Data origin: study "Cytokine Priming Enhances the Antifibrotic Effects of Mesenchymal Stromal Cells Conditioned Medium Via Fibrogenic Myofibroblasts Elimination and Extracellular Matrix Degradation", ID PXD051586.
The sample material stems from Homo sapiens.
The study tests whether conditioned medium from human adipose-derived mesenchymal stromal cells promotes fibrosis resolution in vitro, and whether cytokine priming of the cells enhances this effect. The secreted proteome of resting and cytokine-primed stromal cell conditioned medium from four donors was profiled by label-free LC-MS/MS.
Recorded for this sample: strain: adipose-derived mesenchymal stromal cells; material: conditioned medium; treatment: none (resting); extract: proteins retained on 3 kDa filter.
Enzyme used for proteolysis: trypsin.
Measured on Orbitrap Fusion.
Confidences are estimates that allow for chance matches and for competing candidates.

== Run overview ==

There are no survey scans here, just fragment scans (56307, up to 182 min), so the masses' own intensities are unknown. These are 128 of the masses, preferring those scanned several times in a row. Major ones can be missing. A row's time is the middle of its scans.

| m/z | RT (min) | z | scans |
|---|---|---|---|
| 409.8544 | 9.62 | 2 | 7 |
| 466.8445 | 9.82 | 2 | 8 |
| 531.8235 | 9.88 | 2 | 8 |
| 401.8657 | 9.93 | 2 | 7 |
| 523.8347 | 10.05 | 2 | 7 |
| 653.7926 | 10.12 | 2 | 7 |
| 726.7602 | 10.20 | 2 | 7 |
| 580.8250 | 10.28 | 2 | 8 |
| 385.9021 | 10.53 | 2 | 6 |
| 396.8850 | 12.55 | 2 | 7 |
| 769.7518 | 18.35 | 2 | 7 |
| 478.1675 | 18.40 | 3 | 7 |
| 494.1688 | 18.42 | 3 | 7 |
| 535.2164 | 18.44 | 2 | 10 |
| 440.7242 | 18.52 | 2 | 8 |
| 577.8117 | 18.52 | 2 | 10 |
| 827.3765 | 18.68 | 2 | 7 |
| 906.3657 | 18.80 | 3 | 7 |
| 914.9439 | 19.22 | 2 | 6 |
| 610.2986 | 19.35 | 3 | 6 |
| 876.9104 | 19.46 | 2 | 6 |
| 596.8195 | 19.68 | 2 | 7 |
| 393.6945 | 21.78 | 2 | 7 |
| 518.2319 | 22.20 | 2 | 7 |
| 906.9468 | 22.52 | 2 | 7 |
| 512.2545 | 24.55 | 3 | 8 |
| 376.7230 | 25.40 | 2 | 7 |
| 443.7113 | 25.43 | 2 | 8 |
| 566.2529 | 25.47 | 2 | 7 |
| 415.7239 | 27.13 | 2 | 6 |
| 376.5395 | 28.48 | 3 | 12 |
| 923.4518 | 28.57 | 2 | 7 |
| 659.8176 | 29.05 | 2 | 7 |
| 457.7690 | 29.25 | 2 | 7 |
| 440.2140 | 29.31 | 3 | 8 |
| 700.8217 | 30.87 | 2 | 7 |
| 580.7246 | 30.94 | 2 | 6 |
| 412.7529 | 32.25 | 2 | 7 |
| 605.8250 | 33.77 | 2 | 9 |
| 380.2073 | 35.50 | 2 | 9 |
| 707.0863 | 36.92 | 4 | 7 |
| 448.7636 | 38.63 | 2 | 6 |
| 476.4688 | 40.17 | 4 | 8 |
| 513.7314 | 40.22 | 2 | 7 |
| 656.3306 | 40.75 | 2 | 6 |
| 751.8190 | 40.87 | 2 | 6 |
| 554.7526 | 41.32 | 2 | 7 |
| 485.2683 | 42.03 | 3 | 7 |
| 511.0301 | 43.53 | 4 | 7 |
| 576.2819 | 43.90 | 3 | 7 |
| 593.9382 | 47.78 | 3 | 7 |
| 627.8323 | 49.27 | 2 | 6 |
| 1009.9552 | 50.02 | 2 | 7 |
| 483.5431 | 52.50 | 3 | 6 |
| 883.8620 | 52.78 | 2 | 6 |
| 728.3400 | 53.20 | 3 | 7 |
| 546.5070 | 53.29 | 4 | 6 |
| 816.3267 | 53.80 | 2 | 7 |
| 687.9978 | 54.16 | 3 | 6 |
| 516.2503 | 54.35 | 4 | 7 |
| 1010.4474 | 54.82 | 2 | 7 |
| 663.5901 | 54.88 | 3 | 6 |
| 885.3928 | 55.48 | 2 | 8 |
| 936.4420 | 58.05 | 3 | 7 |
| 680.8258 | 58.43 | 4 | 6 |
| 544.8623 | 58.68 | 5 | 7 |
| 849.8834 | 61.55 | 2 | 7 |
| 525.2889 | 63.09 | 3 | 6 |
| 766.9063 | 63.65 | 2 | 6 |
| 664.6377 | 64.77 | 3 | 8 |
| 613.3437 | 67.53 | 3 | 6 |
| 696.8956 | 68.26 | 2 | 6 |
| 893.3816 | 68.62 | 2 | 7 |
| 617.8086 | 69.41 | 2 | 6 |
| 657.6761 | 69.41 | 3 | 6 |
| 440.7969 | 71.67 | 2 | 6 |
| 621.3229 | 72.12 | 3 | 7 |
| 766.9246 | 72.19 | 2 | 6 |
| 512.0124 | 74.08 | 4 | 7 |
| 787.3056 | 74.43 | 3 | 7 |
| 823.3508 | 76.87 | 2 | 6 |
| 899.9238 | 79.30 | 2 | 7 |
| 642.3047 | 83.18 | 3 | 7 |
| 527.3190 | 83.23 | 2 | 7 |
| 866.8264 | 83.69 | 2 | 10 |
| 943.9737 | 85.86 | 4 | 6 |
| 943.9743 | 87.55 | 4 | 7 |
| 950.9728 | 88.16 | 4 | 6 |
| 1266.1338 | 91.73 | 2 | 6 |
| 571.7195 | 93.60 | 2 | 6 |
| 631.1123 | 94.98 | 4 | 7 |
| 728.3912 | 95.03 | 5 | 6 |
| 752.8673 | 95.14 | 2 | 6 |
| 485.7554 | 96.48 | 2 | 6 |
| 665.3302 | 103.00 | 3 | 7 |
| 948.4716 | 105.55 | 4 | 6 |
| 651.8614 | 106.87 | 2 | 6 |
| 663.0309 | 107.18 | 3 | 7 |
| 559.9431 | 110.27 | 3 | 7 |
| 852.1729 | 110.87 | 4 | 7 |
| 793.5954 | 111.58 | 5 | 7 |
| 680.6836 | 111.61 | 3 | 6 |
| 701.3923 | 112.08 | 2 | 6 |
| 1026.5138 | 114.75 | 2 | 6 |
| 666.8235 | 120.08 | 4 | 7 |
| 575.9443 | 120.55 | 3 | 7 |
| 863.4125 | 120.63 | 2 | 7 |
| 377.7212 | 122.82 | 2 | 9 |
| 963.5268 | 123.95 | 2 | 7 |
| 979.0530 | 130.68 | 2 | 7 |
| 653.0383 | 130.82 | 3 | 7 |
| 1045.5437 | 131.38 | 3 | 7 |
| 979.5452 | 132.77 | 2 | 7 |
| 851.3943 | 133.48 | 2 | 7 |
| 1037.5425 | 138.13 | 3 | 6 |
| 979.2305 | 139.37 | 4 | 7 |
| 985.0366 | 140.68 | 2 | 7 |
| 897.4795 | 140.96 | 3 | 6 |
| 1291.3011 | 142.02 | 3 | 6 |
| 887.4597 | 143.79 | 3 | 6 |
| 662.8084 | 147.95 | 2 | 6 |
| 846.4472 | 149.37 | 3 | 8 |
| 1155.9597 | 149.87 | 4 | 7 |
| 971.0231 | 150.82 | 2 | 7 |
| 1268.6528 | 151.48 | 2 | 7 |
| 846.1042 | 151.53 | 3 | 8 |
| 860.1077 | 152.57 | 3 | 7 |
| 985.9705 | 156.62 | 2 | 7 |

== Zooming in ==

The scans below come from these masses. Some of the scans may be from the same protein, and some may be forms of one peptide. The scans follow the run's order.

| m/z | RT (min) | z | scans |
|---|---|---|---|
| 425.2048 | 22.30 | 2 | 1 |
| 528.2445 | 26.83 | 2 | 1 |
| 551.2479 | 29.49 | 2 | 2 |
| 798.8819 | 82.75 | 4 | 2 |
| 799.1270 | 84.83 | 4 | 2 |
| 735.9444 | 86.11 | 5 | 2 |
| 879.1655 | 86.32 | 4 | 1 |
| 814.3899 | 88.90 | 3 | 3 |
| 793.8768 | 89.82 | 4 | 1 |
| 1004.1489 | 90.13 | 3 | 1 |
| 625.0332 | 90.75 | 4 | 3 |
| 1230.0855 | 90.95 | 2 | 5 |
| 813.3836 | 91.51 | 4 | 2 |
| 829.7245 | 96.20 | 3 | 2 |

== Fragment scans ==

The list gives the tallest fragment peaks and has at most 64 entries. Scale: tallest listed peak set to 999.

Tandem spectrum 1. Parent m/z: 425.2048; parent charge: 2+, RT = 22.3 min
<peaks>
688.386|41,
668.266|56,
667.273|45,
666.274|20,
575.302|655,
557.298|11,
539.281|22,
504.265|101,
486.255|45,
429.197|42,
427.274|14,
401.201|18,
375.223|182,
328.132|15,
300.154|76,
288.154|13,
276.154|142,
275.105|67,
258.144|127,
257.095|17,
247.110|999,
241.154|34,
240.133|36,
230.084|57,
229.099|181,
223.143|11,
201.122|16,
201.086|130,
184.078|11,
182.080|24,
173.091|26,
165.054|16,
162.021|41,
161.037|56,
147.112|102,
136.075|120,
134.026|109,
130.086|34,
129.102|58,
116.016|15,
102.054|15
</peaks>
Best match: C(+58.01)IAEVEK
Est. probability: 99%
Source protein: Albumin (ALB, P02769, Bos taurus), a common contaminant
Marked peaks: 102.054 [imm E], 129.102 [y1-18], 130.086 [y1-17], 134.026 [a1], 147.112 [y1], 173.091 [int(AE-28)], 201.086 [int(AE)], 247.110 [a2], 257.095 [b2-18], 258.144 [y2-18], 275.105 [b2], 276.154 [y2], 288.154 [y5^2], 300.154 [int(AEV)], 328.132 [b3-18], 375.223 [y3], 429.197 [int(AEVE)], 486.255 [y4-18], 504.265 [y4], 575.302 [y5], 688.386 [y6]

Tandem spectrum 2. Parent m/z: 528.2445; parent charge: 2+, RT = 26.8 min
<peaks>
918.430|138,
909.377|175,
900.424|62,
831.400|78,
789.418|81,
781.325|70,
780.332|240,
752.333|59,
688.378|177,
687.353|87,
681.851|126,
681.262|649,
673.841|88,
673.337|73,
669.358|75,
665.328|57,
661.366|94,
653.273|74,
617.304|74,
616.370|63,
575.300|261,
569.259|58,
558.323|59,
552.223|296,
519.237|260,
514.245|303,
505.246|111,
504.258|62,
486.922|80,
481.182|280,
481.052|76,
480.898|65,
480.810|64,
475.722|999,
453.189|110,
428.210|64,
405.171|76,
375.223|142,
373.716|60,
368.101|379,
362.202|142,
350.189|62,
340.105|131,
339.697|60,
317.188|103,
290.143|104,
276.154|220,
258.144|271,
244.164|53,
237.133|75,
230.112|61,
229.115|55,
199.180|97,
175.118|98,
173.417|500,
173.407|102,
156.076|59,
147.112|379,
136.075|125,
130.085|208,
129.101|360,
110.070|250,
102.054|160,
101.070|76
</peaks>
Against scan 1, the neutral mass is about 206.08 Da heavier. Recurring here: scan 1's y1, y2, y3, y4, y5 and y6. Moved by the same mass: that scan's b2 to 481.182 (b4 here).
Best match: S(-18.01)HC(+58.01)IAEVEK
Est. probability: 85%
Source protein: Albumin (ALB, P02769, Bos taurus), a common contaminant
Marked peaks: 102.054 [imm E], 110.070 [imm H], 129.101 [y1-18], 130.085 [y1-17], 147.112 [y1], 229.115 [int(EV)], 258.144 [y2-18], 276.154 [y2], 340.105 [a3], 368.101 [b3], 375.223 [y3], 453.189 [a4], 481.182 [b4], 504.258 [y4], 519.237 [parent-18^2], 552.223 [b5], 575.300 [y5], 681.262 [b6], 688.378 [y6], 752.333 [a7], 780.332 [b7], 831.400 [y7-18], 909.377 [b8]

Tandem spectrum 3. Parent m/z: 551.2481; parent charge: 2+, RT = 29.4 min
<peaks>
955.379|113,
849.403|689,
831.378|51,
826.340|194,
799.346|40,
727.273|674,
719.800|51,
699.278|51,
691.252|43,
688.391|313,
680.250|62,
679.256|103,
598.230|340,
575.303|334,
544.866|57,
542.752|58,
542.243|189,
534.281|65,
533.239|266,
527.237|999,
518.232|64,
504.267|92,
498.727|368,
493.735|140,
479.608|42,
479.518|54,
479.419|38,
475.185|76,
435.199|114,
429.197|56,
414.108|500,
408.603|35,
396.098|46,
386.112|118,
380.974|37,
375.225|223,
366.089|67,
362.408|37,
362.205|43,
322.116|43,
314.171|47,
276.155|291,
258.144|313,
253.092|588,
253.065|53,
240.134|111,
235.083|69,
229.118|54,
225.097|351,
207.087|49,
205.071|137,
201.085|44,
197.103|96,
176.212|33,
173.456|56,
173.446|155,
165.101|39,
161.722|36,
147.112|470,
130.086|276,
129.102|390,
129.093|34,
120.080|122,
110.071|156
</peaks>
Against scan 2, the neutral mass is about 46.01 Da heavier. Recurring here: scan 2's y1, y2, y3, y4, y5 and y6. Shifted by that mass: that scan's b3 to 414.108, b5 to 598.230, b6 to 727.273, b7 to 826.340, b8 to 955.379.
Best match: S(+27.99)HC(+58.01)IAEVEK
Est. probability: 55%
Not ruled out: (+27.99)-SHC(+58.01)IAEVEK (prob. 35%)
The peaks do not settle the modification site.
Source protein: Albumin (ALB, P02769, Bos taurus), a common contaminant
Marked peaks for the first candidate: 110.071 [imm H], 129.102 [y1-18], 130.086 [y1-17], 147.112 [y1], 201.085 [int(AE)], 225.097 [a2], 229.118 [int(EV)], 235.083 [b2-18], 253.092 [b2], 258.144 [y2-18], 276.155 [y2], 314.171 [int(IAE)], 375.225 [y3], 386.112 [a3], 396.098 [b3-18], 414.108 [b3], 429.197 [int(AEVE)], 475.185 [int(C(+58.01)IAE)], 493.735 [y8^2], 504.267 [y4], 542.243 [parent-18^2], 575.303 [y5], 598.230 [b5], 688.391 [y6], 699.278 [a6], 727.273 [b6], 826.340 [b7], 849.403 [y7], 955.379 [b8]

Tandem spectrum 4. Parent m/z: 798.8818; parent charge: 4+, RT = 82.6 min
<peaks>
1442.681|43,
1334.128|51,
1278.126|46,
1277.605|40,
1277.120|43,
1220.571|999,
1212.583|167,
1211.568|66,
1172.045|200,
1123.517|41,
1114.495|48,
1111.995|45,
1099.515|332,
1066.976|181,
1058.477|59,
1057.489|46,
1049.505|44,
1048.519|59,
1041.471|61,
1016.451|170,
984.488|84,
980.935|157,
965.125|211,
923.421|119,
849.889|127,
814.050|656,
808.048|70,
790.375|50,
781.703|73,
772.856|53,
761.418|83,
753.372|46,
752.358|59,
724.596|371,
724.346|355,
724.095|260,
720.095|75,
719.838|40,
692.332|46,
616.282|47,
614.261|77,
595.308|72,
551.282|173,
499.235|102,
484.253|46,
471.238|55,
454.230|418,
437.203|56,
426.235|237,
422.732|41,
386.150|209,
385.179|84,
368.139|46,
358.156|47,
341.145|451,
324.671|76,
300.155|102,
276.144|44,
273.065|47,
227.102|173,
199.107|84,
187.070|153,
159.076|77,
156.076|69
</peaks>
Best match: DAIPENLPPLTADFAEDKDVC(+58.01)KNYQEAK
Est. probability: 99%
Source protein: Albumin (ALB, P02769, Bos taurus), a common contaminant
Marked peaks: 159.076 [a2], 187.070 [b2], 199.107 [int(PE-28)], 227.102 [int(PE)], 300.155 [b3], 341.145 [int(PEN)], 454.230 [int(IPEN)], 551.282 [int(PENLP)], 595.308 [int(PPLTAD)], 692.332 [y11^2], 724.095 [y25^4], 724.346 [y25^4+i], 724.596 [y25^4+2i], 752.358 [y6], 753.372 [b7], 781.703 [y20^3], 814.050 [y21^3], 849.889 [y14^2], 923.421 [y15^2], 965.125 [y25^3], 980.935 [y16^2], 1016.451 [y17^2], 1041.471 [y8], 1066.976 [y18^2], 1123.517 [y19^2], 1172.045 [y20^2], 1211.568 [y21-18^2], 1220.571 [y21^2], 1277.120 [y22^2], 1334.128 [y23^2]

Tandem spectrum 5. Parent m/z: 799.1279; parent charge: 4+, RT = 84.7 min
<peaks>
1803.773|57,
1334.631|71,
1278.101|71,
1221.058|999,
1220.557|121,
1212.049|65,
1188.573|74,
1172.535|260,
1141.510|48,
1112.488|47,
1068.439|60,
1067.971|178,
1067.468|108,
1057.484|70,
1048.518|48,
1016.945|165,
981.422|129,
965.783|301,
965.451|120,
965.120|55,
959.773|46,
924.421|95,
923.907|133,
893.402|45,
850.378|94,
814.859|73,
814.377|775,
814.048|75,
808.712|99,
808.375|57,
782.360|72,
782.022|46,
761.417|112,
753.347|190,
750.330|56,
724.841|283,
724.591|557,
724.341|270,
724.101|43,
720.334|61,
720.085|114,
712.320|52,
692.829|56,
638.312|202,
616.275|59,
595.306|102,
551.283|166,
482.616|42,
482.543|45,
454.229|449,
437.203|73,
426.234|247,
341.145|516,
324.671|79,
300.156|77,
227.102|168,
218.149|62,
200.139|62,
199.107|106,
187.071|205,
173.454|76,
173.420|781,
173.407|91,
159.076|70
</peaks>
Against scan 4, the neutral mass is about 0.98 Da heavier. The peaks in common include that scan's b2 and b3. Shifted by that mass, divided by the ion's charge: that scan's y6 to 753.347, y11^2 to 692.829, y14^2 to 850.378, y15^2 to 923.907, y16^2 to 981.422.
Best match: DAIPENLPPLTADFAEDKDVC(+58.01)KN(+0.98)YQEAK
Est. probability: 98%
Source protein: Albumin (ALB, P02769, Bos taurus), a common contaminant
Marked peaks: 159.076 [a2], 187.071 [b2], 199.107 [int(PE-28)], 200.139 [y2-18], 218.149 [y2], 227.102 [int(PE)], 300.156 [b3], 341.145 [int(PEN)], 454.229 [int(IPEN)], 551.283 [int(PENLP)], 595.306 [int(PPLTAD)], 616.275 [y15^3], 638.312 [y5], 692.829 [y11^2], 724.341 [y25^4], 724.591 [y25^4+i], 724.841 [y25^4+2i], 750.330 [y12^2], 753.347 [y6], 782.022 [y20^3], 782.360 [y20^3+i], 814.377 [b22^3], 814.859 [y13^2], 850.378 [y14^2], 923.907 [y15^2], 965.451 [y25^3], 965.783 [y25^3+i], 981.422 [y16^2], 1016.945 [y17^2], 1067.468 [y18^2], 1067.971 [y18^2+i], 1141.510 [y9], 1172.535 [y20^2], 1212.049 [y21-18^2], 1221.058 [b22^2], 1334.631 [y23^2]

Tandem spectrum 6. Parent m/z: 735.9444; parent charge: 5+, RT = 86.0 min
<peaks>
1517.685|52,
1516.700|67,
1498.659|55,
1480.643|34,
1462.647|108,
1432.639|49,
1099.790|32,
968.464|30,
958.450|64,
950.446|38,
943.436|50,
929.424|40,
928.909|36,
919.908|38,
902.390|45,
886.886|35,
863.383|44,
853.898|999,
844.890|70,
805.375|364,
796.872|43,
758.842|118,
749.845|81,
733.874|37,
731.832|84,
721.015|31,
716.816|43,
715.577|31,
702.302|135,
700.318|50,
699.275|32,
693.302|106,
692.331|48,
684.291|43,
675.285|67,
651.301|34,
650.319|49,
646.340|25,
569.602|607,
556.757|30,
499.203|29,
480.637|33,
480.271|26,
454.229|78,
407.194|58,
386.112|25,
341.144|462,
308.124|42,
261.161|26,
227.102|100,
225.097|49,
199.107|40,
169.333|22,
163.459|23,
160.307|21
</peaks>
Best match: no reliable match

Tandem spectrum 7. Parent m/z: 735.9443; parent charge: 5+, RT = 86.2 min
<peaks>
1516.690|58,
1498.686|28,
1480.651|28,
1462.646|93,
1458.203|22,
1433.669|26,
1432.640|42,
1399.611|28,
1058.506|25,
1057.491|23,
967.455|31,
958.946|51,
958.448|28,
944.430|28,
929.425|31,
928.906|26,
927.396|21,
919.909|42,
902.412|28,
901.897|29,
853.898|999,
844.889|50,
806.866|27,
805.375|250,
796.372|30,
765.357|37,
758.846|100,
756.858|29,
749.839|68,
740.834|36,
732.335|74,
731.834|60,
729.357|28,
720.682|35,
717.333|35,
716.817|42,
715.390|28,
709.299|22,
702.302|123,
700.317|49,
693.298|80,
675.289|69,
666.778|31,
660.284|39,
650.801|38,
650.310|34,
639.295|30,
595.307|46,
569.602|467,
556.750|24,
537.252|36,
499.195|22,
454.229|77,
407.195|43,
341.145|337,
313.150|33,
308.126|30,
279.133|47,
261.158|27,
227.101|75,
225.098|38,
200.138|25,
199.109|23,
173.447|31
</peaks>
Best match: SHC(+58.01)IAEVEK(+162.05)DAIPENLPPLTADFAEDKDVC(+58.01)K
Est. probability: 70%
Source protein: Albumin (ALB, P02769, Bos taurus), a common contaminant, if the peptide is right
Marked peaks: 199.109 [int(PE-28)], 225.098 [b2], 227.101 [int(PE)], 308.126 [y2], 341.145 [int(PEN)], 407.195 [y3], 454.229 [int(IPEN)], 499.195 [b4], 537.252 [y14^3], 556.750 [y9^2], 569.602 [y15^3], 595.307 [int(PPLTAD)], 650.310 [y5], 666.778 [b10^2], 693.298 [b11-18^2], 700.317 [y12^2], 702.302 [b11^2], 720.682 [y19^3], 732.335 [parent-18^5], 749.839 [b12-18^2], 756.858 [y13^2], 758.846 [b12^2], 765.357 [y6], 796.372 [y14-18^2], 805.375 [y14^2], 844.889 [y15-18^2], 853.898 [y15^2], 919.909 [b15-18^2], 927.396 [b8], 928.906 [b15^2], 958.448 [y17-18^2], 958.946 [y17-17^2], 967.455 [y17^2], 1399.611 [y12], 1498.686 [b12-18], 1516.690 [b12]

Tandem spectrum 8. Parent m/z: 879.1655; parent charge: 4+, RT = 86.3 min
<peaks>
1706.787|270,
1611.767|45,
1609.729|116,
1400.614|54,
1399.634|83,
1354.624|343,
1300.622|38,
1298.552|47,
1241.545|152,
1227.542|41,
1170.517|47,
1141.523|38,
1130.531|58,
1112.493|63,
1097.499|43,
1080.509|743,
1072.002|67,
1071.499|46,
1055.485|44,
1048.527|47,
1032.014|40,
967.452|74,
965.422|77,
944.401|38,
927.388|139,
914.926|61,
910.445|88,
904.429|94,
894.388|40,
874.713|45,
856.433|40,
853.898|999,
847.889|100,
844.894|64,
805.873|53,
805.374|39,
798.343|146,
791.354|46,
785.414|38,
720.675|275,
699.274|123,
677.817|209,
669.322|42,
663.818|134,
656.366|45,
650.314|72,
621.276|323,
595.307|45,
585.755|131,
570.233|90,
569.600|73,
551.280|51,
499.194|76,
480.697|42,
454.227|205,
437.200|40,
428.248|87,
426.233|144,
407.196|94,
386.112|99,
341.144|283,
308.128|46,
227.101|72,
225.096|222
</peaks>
Best match: SHC(+58.01)IAEVEKDAIPENLPPLTADFAEDKDVC(+58.01)K
Est. probability: 99%
Source protein: Albumin (ALB, P02769, Bos taurus), a common contaminant
Marked peaks: 225.096 [b2], 227.101 [int(PE)], 308.128 [y2], 341.144 [int(PEN)], 386.112 [b3], 407.196 [y3], 428.248 [int(KDAI)], 454.227 [int(IPEN)], 499.194 [b4], 551.280 [int(PENLP)], 569.600 [y15^3], 570.233 [b5], 585.755 [b10^2], 595.307 [int(PPLTAD)], 621.276 [b11^2], 650.314 [y5], 677.817 [b12^2], 699.274 [b6], 720.675 [y19^3], 798.343 [b7], 805.374 [y14^2], 805.873 [y14^2+i], 844.894 [y15-18^2], 847.889 [b15^2], 853.898 [y15^2], 894.388 [y7], 904.429 [b16^2], 910.445 [y16^2], 927.388 [b8], 965.422 [y8], 967.452 [y17^2], 1055.485 [b9], 1071.499 [y19-18^2], 1072.002 [y19-17^2], 1080.509 [y19^2], 1112.493 [y9], 1170.517 [b10], 1241.545 [b11], 1298.552 [y11], 1354.624 [b12], 1609.729 [y14], 1706.787 [y15]

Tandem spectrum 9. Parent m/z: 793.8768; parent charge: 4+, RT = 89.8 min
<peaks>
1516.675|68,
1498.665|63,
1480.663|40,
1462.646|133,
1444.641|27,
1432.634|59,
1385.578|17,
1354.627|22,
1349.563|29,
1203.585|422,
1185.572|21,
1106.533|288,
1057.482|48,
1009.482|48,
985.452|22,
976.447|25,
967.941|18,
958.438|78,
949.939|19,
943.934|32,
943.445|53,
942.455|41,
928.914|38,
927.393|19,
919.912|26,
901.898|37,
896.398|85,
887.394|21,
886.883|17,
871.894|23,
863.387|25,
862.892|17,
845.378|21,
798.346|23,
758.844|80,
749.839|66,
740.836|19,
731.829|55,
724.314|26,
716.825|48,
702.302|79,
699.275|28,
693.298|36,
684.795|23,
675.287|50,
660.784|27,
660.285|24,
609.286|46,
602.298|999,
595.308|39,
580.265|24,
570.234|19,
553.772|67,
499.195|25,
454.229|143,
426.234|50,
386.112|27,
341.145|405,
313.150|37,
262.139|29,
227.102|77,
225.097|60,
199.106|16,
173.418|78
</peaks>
Relative to scan 8, the neutral mass is about 341.15 Da lighter. Shared peaks include scan 8's b2, b3, b4, b5, b6, b7 and b8.
Best match: SHC(+58.01)IAEVEK(+162.05)DAIPENLPPLTADFAEDK
Est. probability: 70%
Source protein: Albumin (ALB, P02769, Bos taurus), a common contaminant, if the peptide is right
Marked peaks: 199.106 [int(PE-28)], 225.097 [b2], 227.102 [int(PE)], 262.139 [y2], 341.145 [int(PEN)], 386.112 [b3], 454.229 [int(IPEN)], 499.195 [b4], 553.772 [y10^2], 570.234 [b5], 595.308 [int(PPLTAD)], 602.298 [y11^2], 609.286 [y5], 693.298 [b11-18^2], 699.275 [b6], 702.302 [b11^2], 724.314 [y6], 749.839 [b12-18^2], 758.844 [b12^2], 798.346 [b7], 862.892 [b14-18^2], 863.387 [b14-18^2+i], 871.894 [b14^2], 896.398 [y8], 919.912 [b15-18^2], 927.393 [b8], 928.914 [b15^2], 976.447 [b16-18^2], 985.452 [b16^2], 1009.482 [y9], 1106.533 [y10], 1185.572 [y11-18], 1203.585 [y11], 1385.578 [b11-18], 1498.665 [b12-18], 1516.675 [b12]

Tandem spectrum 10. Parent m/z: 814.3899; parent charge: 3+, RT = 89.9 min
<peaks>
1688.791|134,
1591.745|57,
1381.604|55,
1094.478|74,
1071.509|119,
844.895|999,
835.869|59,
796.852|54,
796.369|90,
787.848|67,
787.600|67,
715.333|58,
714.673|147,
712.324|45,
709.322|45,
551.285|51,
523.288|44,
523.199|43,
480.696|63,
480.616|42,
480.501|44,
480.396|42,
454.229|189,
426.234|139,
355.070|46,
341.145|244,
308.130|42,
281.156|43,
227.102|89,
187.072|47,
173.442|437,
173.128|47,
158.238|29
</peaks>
Best match: DAIPENLPPLTADFAEDKD(-18.01)VC(+58.01)K
Est. probability: 15%
Not ruled out: DAIPENLPPLTADFAED(-18.01)KDVC(+58.01)K (prob. 15%); DAIPENLPPLTADFAE(-18.01)DKDVC(+58.01)K (prob. 5%)
The peaks do not settle the modification site.
Source protein: Albumin (ALB, P02769, Bos taurus), a common contaminant, if the peptide is right
Marked peaks for the first candidate: 187.072 [b2], 227.102 [int(PE)], 308.130 [y2], 341.145 [int(PEN)], 454.229 [int(IPEN)], 551.285 [int(PENLP)], 714.673 [y19^3], 787.848 [y14-17^2], 796.369 [y14^2], 844.895 [y15^2], 1071.509 [y19^2], 1094.478 [y9], 1381.604 [y12], 1591.745 [y14], 1688.791 [y15]

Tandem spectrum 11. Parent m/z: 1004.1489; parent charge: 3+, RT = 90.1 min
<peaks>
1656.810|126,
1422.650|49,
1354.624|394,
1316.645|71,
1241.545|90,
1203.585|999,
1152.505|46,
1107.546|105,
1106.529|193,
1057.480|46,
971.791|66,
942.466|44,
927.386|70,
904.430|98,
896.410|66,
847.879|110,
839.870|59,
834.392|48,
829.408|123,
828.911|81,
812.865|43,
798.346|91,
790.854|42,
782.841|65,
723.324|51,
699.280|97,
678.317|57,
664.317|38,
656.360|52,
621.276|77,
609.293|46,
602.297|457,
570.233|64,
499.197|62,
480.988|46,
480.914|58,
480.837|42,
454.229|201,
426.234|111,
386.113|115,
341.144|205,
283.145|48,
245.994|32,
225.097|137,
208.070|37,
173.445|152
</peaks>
Relative to scan 8, the neutral mass is about 503.21 Da lighter. Recurring here: scan 8's b6, b7, b8, b11, b11^2, b12, b15^2 and b16^2. Moved by the same mass, divided by the ion's charge: scan 8's y9 to 609.293 (y5 here), y14 to 1106.529 (y10 here), y15 to 1203.585 (y11 here), y15^2 to 602.297 (y11^2 here), y19^2 to 828.911 (y15^2 here).
Best match: SHC(+58.01)IAEVEKDAIPENLPPLTADFAEDK
Est. probability: 99%
Source protein: Albumin (ALB, P02769, Bos taurus), a common contaminant
Marked peaks: 225.097 [b2], 341.144 [int(PEN)], 386.113 [b3], 454.229 [int(IPEN)], 499.197 [b4], 570.233 [b5], 602.297 [y11^2], 609.293 [y5], 621.276 [b11^2], 699.280 [b6], 790.854 [b14^2], 798.346 [b7], 828.911 [y15^2], 829.408 [y15^2+i], 847.879 [b15^2], 896.410 [y8], 904.430 [b16^2], 927.386 [b8], 1106.529 [y10], 1152.505 [b10-18], 1203.585 [y11], 1241.545 [b11], 1354.624 [b12], 1656.810 [y15]

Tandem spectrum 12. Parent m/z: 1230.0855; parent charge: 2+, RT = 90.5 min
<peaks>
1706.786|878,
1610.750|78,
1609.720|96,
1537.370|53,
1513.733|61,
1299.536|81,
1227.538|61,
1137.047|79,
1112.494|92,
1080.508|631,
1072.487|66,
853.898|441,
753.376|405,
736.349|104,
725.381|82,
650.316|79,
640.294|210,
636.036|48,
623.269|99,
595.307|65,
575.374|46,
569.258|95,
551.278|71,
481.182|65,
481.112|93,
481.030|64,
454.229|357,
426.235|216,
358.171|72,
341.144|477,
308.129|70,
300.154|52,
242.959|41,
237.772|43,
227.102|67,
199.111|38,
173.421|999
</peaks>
Compared with scan 4, this peptide measures about 733.34 Da lighter. Shared peaks include scan 4's b3 and b7. Shifted by that mass, divided by the ion's charge: scan 4's y8 to 308.129 (y2 here), y21^2 to 853.898 (y15^2 here).
Best match: DAIPENLPPLTADFAEDKDVC(+58.01)K
Est. probability: 90%
Source protein: Albumin (ALB, P02769, Bos taurus), a common contaminant
Marked peaks: 227.102 [int(PE)], 300.154 [b3], 308.129 [y2], 341.144 [int(PEN)], 454.229 [int(IPEN)], 551.278 [int(PENLP)], 595.307 [int(PPLTAD)], 623.269 [b6-17], 640.294 [b6], 650.316 [y5], 725.381 [a7], 736.349 [b7-17], 753.376 [b7], 853.898 [y15^2], 1080.508 [y19^2], 1112.494 [y9], 1137.047 [y20^2], 1227.538 [y10], 1609.720 [y14], 1706.786 [y15]

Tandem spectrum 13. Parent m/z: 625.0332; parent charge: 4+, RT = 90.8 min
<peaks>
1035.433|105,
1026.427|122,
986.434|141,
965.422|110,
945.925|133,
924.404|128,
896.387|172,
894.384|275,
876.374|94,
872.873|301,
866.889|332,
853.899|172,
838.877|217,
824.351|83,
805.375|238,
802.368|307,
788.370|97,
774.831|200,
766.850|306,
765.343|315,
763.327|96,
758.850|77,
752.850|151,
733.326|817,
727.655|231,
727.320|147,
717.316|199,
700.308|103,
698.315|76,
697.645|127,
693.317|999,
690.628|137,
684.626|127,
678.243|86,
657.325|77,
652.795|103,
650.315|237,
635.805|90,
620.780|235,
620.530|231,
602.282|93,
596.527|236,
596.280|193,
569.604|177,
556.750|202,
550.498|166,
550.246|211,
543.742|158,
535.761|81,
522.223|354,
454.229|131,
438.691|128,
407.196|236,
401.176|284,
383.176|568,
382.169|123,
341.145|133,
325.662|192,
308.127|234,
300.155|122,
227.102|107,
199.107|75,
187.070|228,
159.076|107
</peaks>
Relative to scan 12, the neutral mass is about 37.95 Da heavier. Shared peaks include scan 12's b3, y2, y5 and y15^2. Shifted by that mass: that scan's b6 to 678.243.
Best match: DAIPENLPPLTADFAEDKDVC(+58.01)K, carrying a calcium ion in place of two protons (+37.947 Da) at an undetermined site
Est. probability: 90%
Source protein: Albumin (ALB, P02769, Bos taurus), a common contaminant
Marked peaks: 159.076 [a2], 187.070 [b2], 300.155 [b3], 308.127 [y2], 325.662 [y5^2], 383.176 [y6^2], 407.196 [y3], 438.691 [y7-18^2], 522.223 [y4], 550.246 [y19^4], 550.498 [y19^4+i], 556.750 [y9^2], 569.604 [y15^3], 596.280 [y21^4], 596.527 [y21^4+i], 620.530 [parent-18^4], 620.780 [parent-17^4], 650.315 [y5], 678.243 [b6], 700.308 [y12^2], 733.326 [y19^3], 765.343 [y6], 805.375 [y14^2], 853.899 [y15^2], 876.374 [y7-18], 894.384 [y7], 965.422 [y8]

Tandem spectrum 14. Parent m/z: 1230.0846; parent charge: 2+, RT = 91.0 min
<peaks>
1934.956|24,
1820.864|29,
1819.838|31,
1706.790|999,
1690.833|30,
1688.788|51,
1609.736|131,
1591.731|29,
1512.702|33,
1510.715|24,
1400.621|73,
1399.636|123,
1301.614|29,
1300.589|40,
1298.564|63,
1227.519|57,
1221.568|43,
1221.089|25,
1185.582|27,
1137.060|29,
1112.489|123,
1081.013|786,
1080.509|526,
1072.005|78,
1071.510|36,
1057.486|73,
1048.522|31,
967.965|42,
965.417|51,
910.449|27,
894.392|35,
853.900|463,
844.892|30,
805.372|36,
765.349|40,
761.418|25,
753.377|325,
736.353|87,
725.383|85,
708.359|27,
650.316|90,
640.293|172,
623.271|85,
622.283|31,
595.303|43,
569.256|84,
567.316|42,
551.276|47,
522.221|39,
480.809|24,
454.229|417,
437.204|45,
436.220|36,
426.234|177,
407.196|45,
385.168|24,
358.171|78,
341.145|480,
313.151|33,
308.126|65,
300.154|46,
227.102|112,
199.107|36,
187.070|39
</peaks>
The same precursor as scan 12 and at about the same time. The peaks in common include scan 12's y5, y9, y10, y14, y15, y15^2, y19^2 and y20^2.
Best match: DAIPENLPPLTADFAEDKDVC(+58.01)K
Est. probability: 99%
Source protein: Albumin (ALB, P02769, Bos taurus), a common contaminant
Marked peaks: 187.070 [b2], 199.107 [int(PE-28)], 227.102 [int(PE)], 300.154 [b3], 308.126 [y2], 341.145 [int(PEN)], 407.196 [y3], 454.229 [int(IPEN)], 522.221 [y4], 595.303 [int(PPLTAD)], 622.283 [b6-18], 623.271 [b6-17], 640.293 [b6], 650.316 [y5], 725.383 [a7], 736.353 [b7-17], 753.377 [b7], 765.349 [y6], 805.372 [y14^2], 844.892 [y15-18^2], 853.900 [y15^2], 894.392 [y7], 910.449 [y16^2], 965.417 [y8], 1071.510 [y19-18^2], 1072.005 [y19-17^2], 1080.509 [y19^2], 1081.013 [y19^2+i], 1112.489 [y9], 1137.060 [y20^2], 1221.089 [parent-18^2], 1221.568 [parent-17^2], 1227.519 [y10], 1298.564 [y11], 1512.702 [y13], 1591.731 [y14-18], 1609.736 [y14], 1688.788 [y15-18], 1706.790 [y15]

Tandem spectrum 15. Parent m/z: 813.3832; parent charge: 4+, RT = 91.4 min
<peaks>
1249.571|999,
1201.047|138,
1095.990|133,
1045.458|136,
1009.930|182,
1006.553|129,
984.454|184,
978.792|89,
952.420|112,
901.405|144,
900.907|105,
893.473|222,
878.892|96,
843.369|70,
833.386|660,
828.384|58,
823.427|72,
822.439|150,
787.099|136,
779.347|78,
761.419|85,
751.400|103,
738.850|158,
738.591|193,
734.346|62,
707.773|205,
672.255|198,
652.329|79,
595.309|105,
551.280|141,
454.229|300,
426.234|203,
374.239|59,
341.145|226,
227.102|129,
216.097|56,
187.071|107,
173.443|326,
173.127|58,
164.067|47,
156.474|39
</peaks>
Best match: DAIPENLPPLTADFAEDKDVC(+58.01)K(+58.01)NYQEAK
Est. probability: 20%
Not ruled out: DAIPENLPPLTADFAEDK(+58.01)DVC(+58.01)KNYQEAK (prob. 15%)
The peaks do not settle the modification site.
Source protein: Albumin (ALB, P02769, Bos taurus), a common contaminant, if the peptide is right
Marked peaks for the first candidate: 187.071 [b2], 227.102 [int(PE)], 341.145 [int(PEN)], 454.229 [int(IPEN)], 551.280 [int(PENLP)], 595.309 [int(PPLTAD)], 734.346 [y6-18], 738.591 [y25^4], 833.386 [y21^3], 843.369 [y13^2], 878.892 [y14^2], 952.420 [y15^2], 984.454 [y25^3], 1009.930 [y16^2], 1045.458 [y17^2], 1095.990 [y18^2], 1201.047 [y20^2], 1249.571 [y21^2]

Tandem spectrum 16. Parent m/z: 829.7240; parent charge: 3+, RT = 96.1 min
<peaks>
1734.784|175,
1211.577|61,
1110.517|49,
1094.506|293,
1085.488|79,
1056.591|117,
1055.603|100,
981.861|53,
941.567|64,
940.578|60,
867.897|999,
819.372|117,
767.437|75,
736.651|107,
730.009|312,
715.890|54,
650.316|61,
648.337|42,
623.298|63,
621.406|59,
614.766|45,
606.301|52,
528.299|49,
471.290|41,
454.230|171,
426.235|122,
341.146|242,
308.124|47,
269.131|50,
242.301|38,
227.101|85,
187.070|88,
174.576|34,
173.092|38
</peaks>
Best match: DAIPENLPPLT(+27.99)ADFAEDKDVC(+58.01)K
Est. probability: 35%
Source protein: Albumin (ALB, P02769, Bos taurus), a common contaminant, if the peptide is right
Marked peaks: 187.070 [b2], 227.101 [int(PE)], 308.124 [y2], 341.146 [int(PEN)], 454.230 [int(IPEN)], 623.298 [int(PPLT(+27.99)AD)], 648.337 [int(PENLPP)], 650.316 [y5], 730.009 [y19^3], 819.372 [y14^2], 867.897 [y15^2], 1094.506 [y19^2], 1734.784 [y15]

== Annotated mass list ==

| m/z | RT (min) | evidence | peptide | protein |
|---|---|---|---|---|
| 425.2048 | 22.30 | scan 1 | C(+58.01)IAEVEK | ALB of Bos taurus, a contaminant |
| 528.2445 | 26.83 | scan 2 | S(-18.01)HC(+58.01)IAEVEK | ALB of Bos taurus, a contaminant |
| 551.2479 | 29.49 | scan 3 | S(+27.99)HC(+58.01)IAEVEK (site uncertain) | ALB of Bos taurus, a contaminant |
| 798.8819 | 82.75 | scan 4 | DAIPENLPPLTADFAEDKDVC(+58.01)KNYQEAK | ALB of Bos taurus, a contaminant |
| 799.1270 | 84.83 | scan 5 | DAIPENLPPLTADFAEDKDVC(+58.01)KN(+0.98)YQEAK | ALB of Bos taurus, a contaminant |
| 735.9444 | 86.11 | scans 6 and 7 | SHC(+58.01)IAEVEK(+162.05)DAIPENLPPLTADFAEDKDVC(+58.01)K (uncertain) | ALB of Bos taurus, a contaminant, if the peptide is right |
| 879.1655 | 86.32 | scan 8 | SHC(+58.01)IAEVEKDAIPENLPPLTADFAEDKDVC(+58.01)K | ALB of Bos taurus, a contaminant |
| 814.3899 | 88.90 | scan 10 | DAIPENLPPLTADFAEDKD(-18.01)VC(+58.01)K (only a guess) | ALB of Bos taurus, a contaminant, if the peptide is right |
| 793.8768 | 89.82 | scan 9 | SHC(+58.01)IAEVEK(+162.05)DAIPENLPPLTADFAEDK (uncertain) | ALB of Bos taurus, a contaminant, if the peptide is right |
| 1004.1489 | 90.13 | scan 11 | SHC(+58.01)IAEVEKDAIPENLPPLTADFAEDK | ALB of Bos taurus, a contaminant |
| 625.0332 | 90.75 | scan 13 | DAIPENLPPLTADFAEDKDVC(+58.01)K plus a calcium ion in place of two protons (+37.947 Da), site not determined | ALB of Bos taurus, a contaminant |
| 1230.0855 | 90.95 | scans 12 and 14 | DAIPENLPPLTADFAEDKDVC(+58.01)K | ALB of Bos taurus, a contaminant |
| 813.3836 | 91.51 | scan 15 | DAIPENLPPLTADFAEDKDVC(+58.01)K(+58.01)NYQEAK (only a guess) | ALB of Bos taurus, a contaminant, if the peptide is right |
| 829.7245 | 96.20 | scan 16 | DAIPENLPPLT(+27.99)ADFAEDKDVC(+58.01)K (only a guess) | ALB of Bos taurus, a contaminant, if the peptide is right |

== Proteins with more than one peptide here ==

- Scans 1, 2, 3, 4, 5, 8, 11, 12, 13 and 14: 6 peptides of Albumin (ALB, P02769, Bos taurus), a common contaminant. These scans cover residues 310-346 of its 607 residues. Scans 7, 9, 10, 15 and 16 may belong here too.